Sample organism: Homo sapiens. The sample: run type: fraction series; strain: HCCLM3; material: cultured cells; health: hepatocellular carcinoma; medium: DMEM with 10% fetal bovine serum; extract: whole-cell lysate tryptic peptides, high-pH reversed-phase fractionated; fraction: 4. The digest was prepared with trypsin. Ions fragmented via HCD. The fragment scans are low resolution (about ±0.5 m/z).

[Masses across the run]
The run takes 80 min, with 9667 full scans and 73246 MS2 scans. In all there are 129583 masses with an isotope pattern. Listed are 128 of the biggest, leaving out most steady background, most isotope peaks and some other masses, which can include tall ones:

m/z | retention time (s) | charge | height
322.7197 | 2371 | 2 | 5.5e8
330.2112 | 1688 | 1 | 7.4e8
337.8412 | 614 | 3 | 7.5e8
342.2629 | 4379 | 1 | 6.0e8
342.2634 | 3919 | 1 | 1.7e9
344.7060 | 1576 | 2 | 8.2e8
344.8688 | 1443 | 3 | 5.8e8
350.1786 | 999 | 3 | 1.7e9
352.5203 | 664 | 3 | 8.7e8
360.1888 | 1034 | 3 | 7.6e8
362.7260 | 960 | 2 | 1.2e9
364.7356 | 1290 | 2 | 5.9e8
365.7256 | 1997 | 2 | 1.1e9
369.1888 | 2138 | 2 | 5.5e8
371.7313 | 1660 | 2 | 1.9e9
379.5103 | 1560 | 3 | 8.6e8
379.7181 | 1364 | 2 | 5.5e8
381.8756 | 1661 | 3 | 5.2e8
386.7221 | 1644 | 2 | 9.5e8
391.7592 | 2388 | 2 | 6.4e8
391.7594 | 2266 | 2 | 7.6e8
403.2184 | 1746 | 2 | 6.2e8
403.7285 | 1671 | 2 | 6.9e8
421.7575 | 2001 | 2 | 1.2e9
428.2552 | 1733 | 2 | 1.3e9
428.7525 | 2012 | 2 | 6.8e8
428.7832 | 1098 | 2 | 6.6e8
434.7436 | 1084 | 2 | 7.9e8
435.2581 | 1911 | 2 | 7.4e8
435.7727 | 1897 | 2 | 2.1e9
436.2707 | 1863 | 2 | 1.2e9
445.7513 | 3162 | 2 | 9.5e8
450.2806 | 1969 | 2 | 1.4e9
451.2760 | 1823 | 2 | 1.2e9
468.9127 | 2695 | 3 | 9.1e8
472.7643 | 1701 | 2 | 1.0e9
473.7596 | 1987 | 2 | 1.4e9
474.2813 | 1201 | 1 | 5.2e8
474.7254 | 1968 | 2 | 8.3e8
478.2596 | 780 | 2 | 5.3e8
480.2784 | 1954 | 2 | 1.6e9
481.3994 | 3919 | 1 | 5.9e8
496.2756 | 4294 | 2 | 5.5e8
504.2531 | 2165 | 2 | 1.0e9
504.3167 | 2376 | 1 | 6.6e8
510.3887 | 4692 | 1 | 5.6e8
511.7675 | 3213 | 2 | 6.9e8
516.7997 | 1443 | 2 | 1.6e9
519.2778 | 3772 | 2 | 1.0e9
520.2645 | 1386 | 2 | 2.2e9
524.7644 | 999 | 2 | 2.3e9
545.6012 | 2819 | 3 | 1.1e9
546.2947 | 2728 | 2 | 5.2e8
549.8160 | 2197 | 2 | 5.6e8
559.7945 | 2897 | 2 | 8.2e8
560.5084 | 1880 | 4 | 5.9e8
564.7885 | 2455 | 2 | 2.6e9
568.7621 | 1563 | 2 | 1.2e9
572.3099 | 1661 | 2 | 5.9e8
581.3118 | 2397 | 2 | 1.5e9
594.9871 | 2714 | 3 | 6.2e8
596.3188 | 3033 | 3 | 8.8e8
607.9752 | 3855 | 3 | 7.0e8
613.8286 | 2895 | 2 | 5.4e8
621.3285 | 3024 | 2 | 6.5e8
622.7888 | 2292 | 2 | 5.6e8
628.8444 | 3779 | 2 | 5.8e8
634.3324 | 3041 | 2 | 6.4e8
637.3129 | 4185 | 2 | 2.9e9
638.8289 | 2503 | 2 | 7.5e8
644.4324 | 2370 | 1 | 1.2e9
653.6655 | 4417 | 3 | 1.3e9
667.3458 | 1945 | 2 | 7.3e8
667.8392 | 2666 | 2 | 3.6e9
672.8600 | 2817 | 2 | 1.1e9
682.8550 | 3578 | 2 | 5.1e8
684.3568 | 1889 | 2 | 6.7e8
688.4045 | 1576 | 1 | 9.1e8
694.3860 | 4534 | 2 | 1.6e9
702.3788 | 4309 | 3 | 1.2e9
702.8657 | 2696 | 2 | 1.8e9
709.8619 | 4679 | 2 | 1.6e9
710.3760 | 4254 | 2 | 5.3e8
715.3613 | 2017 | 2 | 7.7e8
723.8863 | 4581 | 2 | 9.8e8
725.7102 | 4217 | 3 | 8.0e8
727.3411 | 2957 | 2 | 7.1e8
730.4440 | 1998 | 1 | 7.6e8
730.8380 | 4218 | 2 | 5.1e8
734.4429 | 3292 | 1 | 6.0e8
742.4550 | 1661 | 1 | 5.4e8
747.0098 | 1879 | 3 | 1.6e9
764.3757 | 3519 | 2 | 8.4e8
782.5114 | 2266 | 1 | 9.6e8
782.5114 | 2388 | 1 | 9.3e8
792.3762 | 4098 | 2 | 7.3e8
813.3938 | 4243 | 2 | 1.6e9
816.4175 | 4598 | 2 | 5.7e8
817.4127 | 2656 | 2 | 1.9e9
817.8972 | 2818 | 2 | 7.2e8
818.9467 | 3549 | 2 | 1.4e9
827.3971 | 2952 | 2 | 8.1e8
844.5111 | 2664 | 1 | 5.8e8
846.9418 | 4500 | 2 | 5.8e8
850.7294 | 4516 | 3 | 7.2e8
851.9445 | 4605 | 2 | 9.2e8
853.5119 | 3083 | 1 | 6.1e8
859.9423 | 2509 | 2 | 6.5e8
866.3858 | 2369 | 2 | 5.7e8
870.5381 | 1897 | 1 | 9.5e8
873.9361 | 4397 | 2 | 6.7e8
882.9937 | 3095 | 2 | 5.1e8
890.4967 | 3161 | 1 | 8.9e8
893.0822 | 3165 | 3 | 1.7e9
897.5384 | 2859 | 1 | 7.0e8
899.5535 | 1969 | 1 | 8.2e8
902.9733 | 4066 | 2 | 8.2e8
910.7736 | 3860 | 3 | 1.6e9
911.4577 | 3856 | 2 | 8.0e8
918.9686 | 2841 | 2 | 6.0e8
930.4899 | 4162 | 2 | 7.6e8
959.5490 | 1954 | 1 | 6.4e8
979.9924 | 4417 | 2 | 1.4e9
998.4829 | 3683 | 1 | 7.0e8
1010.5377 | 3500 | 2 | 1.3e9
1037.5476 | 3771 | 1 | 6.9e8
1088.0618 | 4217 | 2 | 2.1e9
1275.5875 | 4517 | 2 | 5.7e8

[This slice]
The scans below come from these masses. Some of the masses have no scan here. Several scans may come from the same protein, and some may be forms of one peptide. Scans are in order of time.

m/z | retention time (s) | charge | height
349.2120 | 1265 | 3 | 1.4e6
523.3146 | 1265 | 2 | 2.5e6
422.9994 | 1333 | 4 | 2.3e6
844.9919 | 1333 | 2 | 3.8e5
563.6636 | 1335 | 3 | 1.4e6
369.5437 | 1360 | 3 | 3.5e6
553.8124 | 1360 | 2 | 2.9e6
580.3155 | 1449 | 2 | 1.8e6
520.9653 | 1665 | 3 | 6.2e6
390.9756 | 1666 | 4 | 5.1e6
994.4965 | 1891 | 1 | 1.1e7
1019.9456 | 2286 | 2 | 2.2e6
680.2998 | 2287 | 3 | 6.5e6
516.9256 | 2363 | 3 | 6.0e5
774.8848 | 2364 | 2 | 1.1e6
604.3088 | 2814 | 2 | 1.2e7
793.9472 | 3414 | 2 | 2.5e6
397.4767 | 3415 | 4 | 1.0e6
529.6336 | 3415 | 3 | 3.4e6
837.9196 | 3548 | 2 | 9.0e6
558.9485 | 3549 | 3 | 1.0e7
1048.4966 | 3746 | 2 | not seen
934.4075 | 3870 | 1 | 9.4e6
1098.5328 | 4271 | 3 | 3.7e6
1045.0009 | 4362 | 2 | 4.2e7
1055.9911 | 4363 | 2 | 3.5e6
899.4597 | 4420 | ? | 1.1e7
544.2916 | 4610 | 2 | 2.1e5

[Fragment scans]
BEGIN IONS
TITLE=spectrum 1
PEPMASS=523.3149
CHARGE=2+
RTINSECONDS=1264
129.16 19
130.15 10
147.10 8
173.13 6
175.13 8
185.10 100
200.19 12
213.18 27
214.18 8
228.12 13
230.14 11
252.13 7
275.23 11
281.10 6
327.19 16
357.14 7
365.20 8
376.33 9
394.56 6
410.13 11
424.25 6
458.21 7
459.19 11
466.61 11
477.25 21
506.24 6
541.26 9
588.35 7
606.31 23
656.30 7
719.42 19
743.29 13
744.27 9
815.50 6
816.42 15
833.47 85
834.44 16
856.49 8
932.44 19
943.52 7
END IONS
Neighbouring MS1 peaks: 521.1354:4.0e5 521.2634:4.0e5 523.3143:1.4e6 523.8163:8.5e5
Leading candidate: LVNLETTKK (99%)
Source protein: Protein disulfide-isomerase A2 (PDIA2, Q13087)
Peak assignments:
- y1-H2O, 129.16
- y1, 147.10
- a2, 185.10
- b2, 213.18
- y4-H2O++, 230.14
- y2, 275.23
- b3, 327.19
- y3, 376.33
- y4-H2O, 459.19
- y4, 477.25
- y5-H2O, 588.35
- y5, 606.31
- y6, 719.42
- y7-H2O, 815.50
- y7-NH3, 816.42
- y7, 833.47
- y7 13C, 834.44
- y8, 932.44

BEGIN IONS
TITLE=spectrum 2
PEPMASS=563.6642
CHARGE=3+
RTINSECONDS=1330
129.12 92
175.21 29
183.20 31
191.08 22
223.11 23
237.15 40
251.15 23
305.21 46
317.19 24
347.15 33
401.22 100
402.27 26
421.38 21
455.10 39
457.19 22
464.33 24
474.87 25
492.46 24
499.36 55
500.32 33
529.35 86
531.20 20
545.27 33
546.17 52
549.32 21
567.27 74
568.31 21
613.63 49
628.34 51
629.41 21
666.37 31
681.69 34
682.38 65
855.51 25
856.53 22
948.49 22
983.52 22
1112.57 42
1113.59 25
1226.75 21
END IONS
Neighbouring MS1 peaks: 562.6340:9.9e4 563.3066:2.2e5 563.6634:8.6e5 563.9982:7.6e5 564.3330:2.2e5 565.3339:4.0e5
Leading candidate: KVVHIEQGGLVKPER (99%)
Source protein: Heat shock factor protein 1 (HSF1, Q00613)
Peak assignments:
- y1, 175.21
- b9+++, 317.19
- y3, 401.22
- y3 13C, 402.27
- y12+++, 455.10
- b4, 464.33
- b9++, 474.87
- y9++, 492.46
- y4, 529.35
- b10++, 531.20
- a5, 549.32
- y11++, 613.63
- y5, 628.34
- y5 13C, 629.41
- y12++, 681.69
- y8, 855.51
- b9, 948.49
- y9, 983.52
- y10, 1112.57
- y10 13C, 1113.59

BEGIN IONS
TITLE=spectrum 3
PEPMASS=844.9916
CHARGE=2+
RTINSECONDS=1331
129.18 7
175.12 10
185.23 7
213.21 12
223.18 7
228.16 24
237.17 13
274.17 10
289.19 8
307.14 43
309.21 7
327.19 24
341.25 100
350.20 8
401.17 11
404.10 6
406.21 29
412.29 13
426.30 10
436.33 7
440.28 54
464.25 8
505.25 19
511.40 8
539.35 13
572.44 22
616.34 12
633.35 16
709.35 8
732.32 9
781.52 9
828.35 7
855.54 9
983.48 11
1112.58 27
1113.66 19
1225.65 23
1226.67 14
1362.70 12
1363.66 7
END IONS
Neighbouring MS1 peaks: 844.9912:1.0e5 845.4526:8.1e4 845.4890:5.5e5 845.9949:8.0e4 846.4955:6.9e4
Same neutral mass as scan 2, in a different charge state and at about the same time. The peaks in common include that scan's b4, y1, y3, y8, y9 and y10.
Leading candidate: KVVHIEQGGLVKPER (99%)
Source protein: Heat shock factor protein 1 (HSF1, Q00613)
Peak assignments:
- y1, 175.12
- b2, 228.16
- b3-H2O, 309.21
- b3, 327.19
- y3, 401.17
- a4, 436.33
- b4, 464.25
- y4-H2O, 511.40
- y8, 855.54
- y9, 983.48
- y10, 1112.58
- y10 13C, 1113.66
- y11, 1225.65
- y11 13C, 1226.67
- y12, 1362.70
- y12 13C, 1363.66

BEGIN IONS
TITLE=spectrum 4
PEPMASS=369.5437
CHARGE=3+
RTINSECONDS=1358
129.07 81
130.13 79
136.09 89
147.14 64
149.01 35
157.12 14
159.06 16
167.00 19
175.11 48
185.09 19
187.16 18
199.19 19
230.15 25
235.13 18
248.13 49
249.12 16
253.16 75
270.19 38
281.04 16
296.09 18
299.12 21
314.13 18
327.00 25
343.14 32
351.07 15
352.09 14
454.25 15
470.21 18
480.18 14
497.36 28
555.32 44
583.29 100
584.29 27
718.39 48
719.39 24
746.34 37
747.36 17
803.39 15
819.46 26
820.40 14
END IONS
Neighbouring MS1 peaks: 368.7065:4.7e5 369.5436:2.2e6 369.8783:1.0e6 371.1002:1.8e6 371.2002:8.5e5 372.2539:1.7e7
Leading candidate: ILRPSEYTK (95%)
Source protein: Synaptotagmin-like protein 4 (SYTL4, Q96C24)
Peak assignments:
- y1-H2O, 129.07
- imm Y, 136.09
- y1, 147.14
- a2, 199.19
- y2-H2O, 230.15
- y2, 248.13
- y5++, 314.13
- b4, 480.18
- y8++, 497.36

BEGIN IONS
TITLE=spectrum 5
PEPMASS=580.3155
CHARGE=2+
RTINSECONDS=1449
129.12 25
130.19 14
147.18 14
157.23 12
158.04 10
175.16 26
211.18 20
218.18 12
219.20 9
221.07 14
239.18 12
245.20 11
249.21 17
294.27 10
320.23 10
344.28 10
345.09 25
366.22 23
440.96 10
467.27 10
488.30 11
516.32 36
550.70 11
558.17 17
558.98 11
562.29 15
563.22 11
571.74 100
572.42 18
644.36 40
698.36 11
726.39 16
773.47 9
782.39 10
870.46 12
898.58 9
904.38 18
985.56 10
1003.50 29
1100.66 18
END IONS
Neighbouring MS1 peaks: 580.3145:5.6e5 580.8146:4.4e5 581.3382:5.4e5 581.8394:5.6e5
Leading candidate: RVMEPLTASR (99%)
Source protein: Suppressor of SWI4 1 homolog (PPAN, Q9NQ55)
Peak assignments:
- a1, 129.12
- y1, 175.16
- b2-NH3, 239.18
- y2-NH3, 245.20
- a4, 488.30
- b4, 516.32
- parent-H2O++, 571.74
- y6, 644.36
- a6, 698.36
- b6, 726.39
- y7, 773.47
- a8, 870.46
- b8, 898.58
- y8, 904.38
- b9, 985.56
- y9, 1003.50

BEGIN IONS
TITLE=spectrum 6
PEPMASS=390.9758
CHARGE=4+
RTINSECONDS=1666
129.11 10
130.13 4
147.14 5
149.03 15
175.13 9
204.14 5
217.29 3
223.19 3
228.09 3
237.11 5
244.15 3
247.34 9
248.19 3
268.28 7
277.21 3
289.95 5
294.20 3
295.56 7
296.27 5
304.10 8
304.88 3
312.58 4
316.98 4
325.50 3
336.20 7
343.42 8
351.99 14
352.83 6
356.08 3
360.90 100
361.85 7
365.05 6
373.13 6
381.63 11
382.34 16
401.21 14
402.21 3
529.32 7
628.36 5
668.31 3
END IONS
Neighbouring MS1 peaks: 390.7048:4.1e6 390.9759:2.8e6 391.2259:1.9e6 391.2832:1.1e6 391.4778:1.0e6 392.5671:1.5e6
Compared with scan 3, this peptide measures about 128.09 Da lighter. Shared peaks include that scan's y1 and y3. Moved by the same mass: that scan's b4 to 336.20 (b3 here).
Leading candidate: VVHIEQGGLVKPER (99%)
Source protein: Heat shock factor protein 1 (HSF1, Q00613)
Peak assignments:
- y1, 175.13
- y2, 304.10
- b3, 336.20
- b7++, 382.34
- y3, 401.21
- y3 13C, 402.21
- y4, 529.32
- y5, 628.36

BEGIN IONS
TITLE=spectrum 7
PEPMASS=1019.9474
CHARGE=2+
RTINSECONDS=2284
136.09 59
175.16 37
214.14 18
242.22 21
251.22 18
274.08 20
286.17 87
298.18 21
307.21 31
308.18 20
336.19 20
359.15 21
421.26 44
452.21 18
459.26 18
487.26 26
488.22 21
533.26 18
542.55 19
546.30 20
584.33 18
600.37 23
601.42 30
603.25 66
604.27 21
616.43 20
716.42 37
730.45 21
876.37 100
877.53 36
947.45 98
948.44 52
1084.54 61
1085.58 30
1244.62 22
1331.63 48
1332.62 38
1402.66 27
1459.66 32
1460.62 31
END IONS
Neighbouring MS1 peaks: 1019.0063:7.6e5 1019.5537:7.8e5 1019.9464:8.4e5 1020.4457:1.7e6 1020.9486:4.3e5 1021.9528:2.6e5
Leading candidate: LGDYMGASC[+57.0215]HAC[+57.0215]IGGTNVR (99%)
Source protein: Eukaryotic initiation factor 4A-I (EIF4A1, P60842)
Peak assignments:
- imm Y, 136.09
- y1, 175.16
- y2, 274.08
- b3, 286.17
- a4, 421.26
- y5, 546.30
- y6, 603.25
- y6 13C, 604.27
- y7, 716.42
- y14++, 730.45
- y8, 876.37
- y8 13C, 877.53
- y9, 947.45
- y9 13C, 948.44
- y10, 1084.54
- y10 13C, 1085.58
- y11, 1244.62
- y12, 1331.63
- y12 13C, 1332.62
- y13, 1402.66
- y14, 1459.66
- y14 13C, 1460.62

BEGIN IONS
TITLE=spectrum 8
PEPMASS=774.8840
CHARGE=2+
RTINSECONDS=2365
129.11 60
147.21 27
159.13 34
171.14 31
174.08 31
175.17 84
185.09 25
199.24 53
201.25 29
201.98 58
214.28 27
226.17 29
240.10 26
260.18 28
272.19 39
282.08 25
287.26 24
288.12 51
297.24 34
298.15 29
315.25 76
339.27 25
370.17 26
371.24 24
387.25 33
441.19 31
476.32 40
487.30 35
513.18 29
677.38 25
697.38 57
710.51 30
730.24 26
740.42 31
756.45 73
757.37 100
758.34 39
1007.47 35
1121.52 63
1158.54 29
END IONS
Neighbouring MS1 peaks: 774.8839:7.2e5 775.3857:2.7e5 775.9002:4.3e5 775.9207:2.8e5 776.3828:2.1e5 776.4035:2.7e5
Leading candidate: NSLLNGSWGSEEKK (90%)
Source protein: Galectin-4 (LGALS4, P56470)
Peak assignments:
- y1-H2O, 129.11
- y1, 147.21
- imm W, 159.13
- a2, 174.08
- b2-NH3, 185.09
- b2, 201.98
- a3, 287.26
- b3-H2O, 297.24
- b3, 315.25
- y6, 677.38
- y9, 1007.47
- y10, 1121.52

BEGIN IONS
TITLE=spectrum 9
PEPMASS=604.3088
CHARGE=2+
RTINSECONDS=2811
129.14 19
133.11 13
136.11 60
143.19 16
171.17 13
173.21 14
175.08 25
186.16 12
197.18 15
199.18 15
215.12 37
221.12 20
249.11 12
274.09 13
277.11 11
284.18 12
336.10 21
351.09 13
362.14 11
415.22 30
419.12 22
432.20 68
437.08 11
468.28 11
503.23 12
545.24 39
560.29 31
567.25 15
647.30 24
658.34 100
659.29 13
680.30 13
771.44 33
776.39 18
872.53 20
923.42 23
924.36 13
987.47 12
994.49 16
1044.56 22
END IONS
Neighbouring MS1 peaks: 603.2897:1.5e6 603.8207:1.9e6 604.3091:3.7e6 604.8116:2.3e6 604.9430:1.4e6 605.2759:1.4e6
Leading candidate: YGDTIIIPC[+57.0215]R (99%)
Source protein: CD166 antigen (ALCAM, Q13740)
Peak assignments:
- y1, 175.08
- b2, 221.12
- b3, 336.10
- b4-H2O, 419.12
- y3, 432.20
- b4, 437.08
- y4, 545.24
- y5, 658.34
- y5 13C, 659.29
- y6, 771.44
- b7, 776.39
- y7, 872.53
- y8, 987.47
- y9, 1044.56

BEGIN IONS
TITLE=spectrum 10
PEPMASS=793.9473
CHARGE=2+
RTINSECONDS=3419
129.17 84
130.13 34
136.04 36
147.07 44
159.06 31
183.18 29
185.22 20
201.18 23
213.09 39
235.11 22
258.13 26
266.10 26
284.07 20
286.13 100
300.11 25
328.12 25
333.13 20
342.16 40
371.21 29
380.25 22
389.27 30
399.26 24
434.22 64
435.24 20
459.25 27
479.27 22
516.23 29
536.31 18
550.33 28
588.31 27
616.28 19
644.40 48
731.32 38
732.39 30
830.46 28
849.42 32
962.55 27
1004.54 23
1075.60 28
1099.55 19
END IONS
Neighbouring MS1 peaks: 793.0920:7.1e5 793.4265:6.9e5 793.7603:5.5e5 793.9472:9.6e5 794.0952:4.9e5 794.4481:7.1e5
Leading candidate: VADILAHEIHVLEK (99%)
Source protein: Serum paraoxonase/arylesterase 2 (PON2, Q15165)
Peak assignments:
- y1-H2O, 129.17
- y1, 147.07
- a3 or y2-H2O, 258.13
- b3, 286.13
- a4 or y3-H2O, 371.21
- y3, 389.27
- b4, 399.26
- y7++, 434.22
- b10++, 550.33
- b8, 849.42
- b9, 962.55
- y8, 1004.54
- y9, 1075.60
- b10, 1099.55

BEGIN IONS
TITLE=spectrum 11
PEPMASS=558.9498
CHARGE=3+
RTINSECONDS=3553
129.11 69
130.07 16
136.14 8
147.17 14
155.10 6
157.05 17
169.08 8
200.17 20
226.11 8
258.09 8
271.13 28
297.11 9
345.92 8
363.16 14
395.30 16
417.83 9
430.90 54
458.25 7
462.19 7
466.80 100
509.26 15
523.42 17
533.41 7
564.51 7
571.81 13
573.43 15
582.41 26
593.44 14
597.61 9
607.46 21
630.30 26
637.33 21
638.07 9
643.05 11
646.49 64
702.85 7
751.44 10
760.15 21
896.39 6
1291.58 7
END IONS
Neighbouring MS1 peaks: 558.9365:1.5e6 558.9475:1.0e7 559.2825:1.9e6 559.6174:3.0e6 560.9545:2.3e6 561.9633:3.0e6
Leading candidate: TVNSLNVSANENREK (90%)
Source protein: a variant or close relative of CD166 antigen (ALCAM, Q13740)
Peak assignments:
- y1-H2O, 129.11
- y1, 147.17
- y2-H2O or b5++, 258.09
- b3-H2O, 297.11
- y6++, 395.30
- y7++, 430.90
- y10-H2O++, 571.81
- y11++, 637.33

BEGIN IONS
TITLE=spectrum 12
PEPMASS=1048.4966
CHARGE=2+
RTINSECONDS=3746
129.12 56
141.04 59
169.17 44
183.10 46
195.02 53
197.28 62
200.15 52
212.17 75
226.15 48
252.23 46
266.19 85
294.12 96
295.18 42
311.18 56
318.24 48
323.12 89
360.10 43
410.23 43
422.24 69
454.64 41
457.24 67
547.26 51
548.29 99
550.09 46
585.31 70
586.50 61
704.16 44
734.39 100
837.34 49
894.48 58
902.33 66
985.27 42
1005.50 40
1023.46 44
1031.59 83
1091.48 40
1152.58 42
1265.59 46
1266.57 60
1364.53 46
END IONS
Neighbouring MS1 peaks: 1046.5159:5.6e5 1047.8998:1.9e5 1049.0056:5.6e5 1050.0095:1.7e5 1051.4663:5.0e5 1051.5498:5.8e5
Leading candidate: AGPPVYFVLEEGHDYTSSK (99%)
Source protein: NPC intracellular cholesterol transporter 1 (NPC1, O15118)
Peak assignments:
- b2, 129.12
- b3, 226.15
- b4, 323.12
- y4 or b5, 422.24
- y5 or b6, 585.31
- y7, 837.34
- y8, 894.48
- y9, 1023.46
- y10, 1152.58
- y11, 1265.59
- y12, 1364.53

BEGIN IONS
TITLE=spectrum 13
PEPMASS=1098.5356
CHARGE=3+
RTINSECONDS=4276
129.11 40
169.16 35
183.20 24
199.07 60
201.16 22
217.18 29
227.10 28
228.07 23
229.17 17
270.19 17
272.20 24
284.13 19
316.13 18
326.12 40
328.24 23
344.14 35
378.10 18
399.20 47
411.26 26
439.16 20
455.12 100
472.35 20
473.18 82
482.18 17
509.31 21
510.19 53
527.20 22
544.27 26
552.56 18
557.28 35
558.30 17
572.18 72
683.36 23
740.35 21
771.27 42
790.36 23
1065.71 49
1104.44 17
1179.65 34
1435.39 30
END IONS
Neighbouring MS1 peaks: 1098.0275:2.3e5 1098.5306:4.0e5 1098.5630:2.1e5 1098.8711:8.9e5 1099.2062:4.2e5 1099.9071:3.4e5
Leading candidate: KVPVPEGLDLDAWINEPLSDSESEDERPR isolated at M+1 (90%)
Source protein: AP-3 complex subunit delta-1 (AP3D1, O14617)
Peak assignments:
- y2, 272.20
- b6++, 326.12
- y8++, 509.31
- y4, 557.28
- y4 13C, 558.30
- y18++, 1065.71
- y9, 1104.44
- y20++, 1179.65
- y25++, 1435.39

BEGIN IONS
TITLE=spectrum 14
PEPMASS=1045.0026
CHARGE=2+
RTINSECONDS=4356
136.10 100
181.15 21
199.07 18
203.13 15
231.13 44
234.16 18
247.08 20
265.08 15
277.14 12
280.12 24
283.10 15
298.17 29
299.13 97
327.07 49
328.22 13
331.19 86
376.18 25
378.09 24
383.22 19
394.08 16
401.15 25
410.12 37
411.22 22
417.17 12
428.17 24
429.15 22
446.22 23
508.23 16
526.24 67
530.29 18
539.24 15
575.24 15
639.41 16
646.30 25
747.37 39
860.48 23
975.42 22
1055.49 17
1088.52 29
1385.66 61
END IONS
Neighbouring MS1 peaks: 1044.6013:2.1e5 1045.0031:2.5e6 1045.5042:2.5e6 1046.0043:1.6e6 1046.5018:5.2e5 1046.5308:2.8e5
Leading candidate: YYTEFPTVLDITAEDPSK (99%)
Source protein: Histone acetyltransferase type B catalytic subunit (HAT1, O14929)
Peak assignments:
- y2, 234.16
- a2, 299.13
- b2, 327.07
- y3, 331.19
- b3-H2O, 410.12
- b3, 428.17
- y4, 446.22
- b4-H2O, 539.24
- y5, 575.24
- y6, 646.30
- y7, 747.37
- y8, 860.48
- y9, 975.42
- y10, 1088.52
- y13, 1385.66

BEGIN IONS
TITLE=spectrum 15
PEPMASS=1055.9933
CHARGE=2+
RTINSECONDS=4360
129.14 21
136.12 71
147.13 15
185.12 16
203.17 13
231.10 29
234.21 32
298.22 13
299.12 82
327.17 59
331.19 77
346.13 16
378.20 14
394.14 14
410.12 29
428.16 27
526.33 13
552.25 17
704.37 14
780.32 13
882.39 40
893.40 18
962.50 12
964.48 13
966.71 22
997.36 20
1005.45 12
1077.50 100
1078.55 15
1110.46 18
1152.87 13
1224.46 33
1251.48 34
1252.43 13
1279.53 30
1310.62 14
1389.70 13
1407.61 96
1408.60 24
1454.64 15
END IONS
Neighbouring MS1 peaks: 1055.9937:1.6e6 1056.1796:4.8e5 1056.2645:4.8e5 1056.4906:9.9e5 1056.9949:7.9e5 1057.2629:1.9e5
Relative to scan 14, this peptide measures about 21.98 Da heavier. Shared peaks include that scan's b2, b3, y2 and y3. Shifted by that mass: scan 14's y9 to 997.36, y10 to 1110.46, y13 to 1407.61.
Leading candidate: YYTEFPTVLDITAEDPSK, carrying a sodium ion in place of a proton (+21.982 Da) at an undetermined site (90%)
Source protein: Histone acetyltransferase type B catalytic subunit (HAT1, O14929)
Peak assignments:
- y1-H2O, 129.14
- y1, 147.13
- y2, 234.21
- a2, 299.12
- b2, 327.17
- y3, 331.19
- b3-H2O, 410.12
- b3, 428.16
- b5, 704.37
- y16++, 893.40
- y9, 997.36
- y10, 1110.46
- b10, 1251.48
- b10 13C, 1252.43
- y12, 1310.62
- y13-H2O, 1389.70
- y13, 1407.61
- y13 13C, 1408.60

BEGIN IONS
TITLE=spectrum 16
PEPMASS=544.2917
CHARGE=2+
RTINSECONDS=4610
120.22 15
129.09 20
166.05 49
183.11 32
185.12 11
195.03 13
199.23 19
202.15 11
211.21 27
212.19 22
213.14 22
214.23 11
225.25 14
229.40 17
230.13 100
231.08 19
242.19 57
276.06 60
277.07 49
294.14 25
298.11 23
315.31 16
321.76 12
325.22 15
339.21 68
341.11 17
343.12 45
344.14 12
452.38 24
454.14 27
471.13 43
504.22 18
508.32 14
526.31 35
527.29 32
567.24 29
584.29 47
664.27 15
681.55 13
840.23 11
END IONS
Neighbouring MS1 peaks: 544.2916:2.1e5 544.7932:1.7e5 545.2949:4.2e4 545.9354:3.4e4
Leading candidate: DNLQLPLQF (99%)
Source protein: NPC intracellular cholesterol transporter 1 (NPC1, O15118)
Peak assignments:
- y1, 166.05
- a2, 202.15
- b2-NH3, 213.14
- b2, 230.13
- y2-H2O, 276.06
- y2, 294.14
- b3-H2O, 325.22
- b3, 343.12
- b4-NH3, 454.14
- b4, 471.13
- y4, 504.22
- b5-NH3, 567.24
- b5, 584.29
- b6-NH3, 664.27

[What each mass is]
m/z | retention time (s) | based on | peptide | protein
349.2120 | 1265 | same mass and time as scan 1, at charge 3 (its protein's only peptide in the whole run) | LVNLETTKK | PDIA2 (rests on one peptide)
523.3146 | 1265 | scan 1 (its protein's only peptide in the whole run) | LVNLETTKK | PDIA2 (rests on one peptide)
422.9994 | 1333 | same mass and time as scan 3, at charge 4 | KVVHIEQGGLVKPER | HSF1
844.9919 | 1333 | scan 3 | KVVHIEQGGLVKPER | HSF1
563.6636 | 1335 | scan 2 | KVVHIEQGGLVKPER | HSF1
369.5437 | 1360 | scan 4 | ILRPSEYTK | SYTL4
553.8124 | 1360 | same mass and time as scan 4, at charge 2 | ILRPSEYTK | SYTL4
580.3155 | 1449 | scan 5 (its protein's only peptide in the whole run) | RVMEPLTASR | PPAN (rests on one peptide)
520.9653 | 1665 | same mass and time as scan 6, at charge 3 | VVHIEQGGLVKPER | HSF1
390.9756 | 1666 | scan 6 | VVHIEQGGLVKPER | HSF1
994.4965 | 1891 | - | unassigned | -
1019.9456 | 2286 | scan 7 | LGDYMGASC[+57.0215]HAC[+57.0215]IGGTNVR | EIF4A1
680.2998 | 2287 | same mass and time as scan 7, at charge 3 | LGDYMGASC[+57.0215]HAC[+57.0215]IGGTNVR | EIF4A1
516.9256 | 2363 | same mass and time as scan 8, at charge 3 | NSLLNGSWGSEEKK | LGALS4
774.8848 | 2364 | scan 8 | NSLLNGSWGSEEKK | LGALS4
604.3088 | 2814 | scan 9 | YGDTIIIPC[+57.0215]R | ALCAM
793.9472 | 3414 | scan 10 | VADILAHEIHVLEK | PON2
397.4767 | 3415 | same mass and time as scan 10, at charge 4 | VADILAHEIHVLEK | PON2
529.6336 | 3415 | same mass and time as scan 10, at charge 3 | VADILAHEIHVLEK | PON2
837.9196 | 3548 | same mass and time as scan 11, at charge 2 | TVNSLNVSANENREK | a variant or close relative of ALCAM
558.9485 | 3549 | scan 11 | TVNSLNVSANENREK | a variant or close relative of ALCAM
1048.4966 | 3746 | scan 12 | AGPPVYFVLEEGHDYTSSK | NPC1
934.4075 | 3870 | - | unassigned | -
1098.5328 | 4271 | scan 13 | KVPVPEGLDLDAWINEPLSDSESEDERPR isolated at M+1 | AP3D1
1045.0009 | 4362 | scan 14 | YYTEFPTVLDITAEDPSK | HAT1
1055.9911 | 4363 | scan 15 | YYTEFPTVLDITAEDPSK with a sodium ion in place of a proton (+21.982 Da); the site is not settled | HAT1
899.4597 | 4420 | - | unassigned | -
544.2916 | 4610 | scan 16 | DNLQLPLQF | NPC1

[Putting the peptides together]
- Scans 2, 3 and 6: 2 peptides of Heat shock factor protein 1 (HSF1, Q00613). These scans cover residues 80-94 of its 529 residues.
- Scans 9 and 11: 2 peptides of CD166 antigen (ALCAM, Q13740) or of its close relatives.
- Scans 12 and 16: 2 peptides of NPC intracellular cholesterol transporter 1 (NPC1, O15118). These scans cover residues 85-93 and 885-903 of its 1278 residues.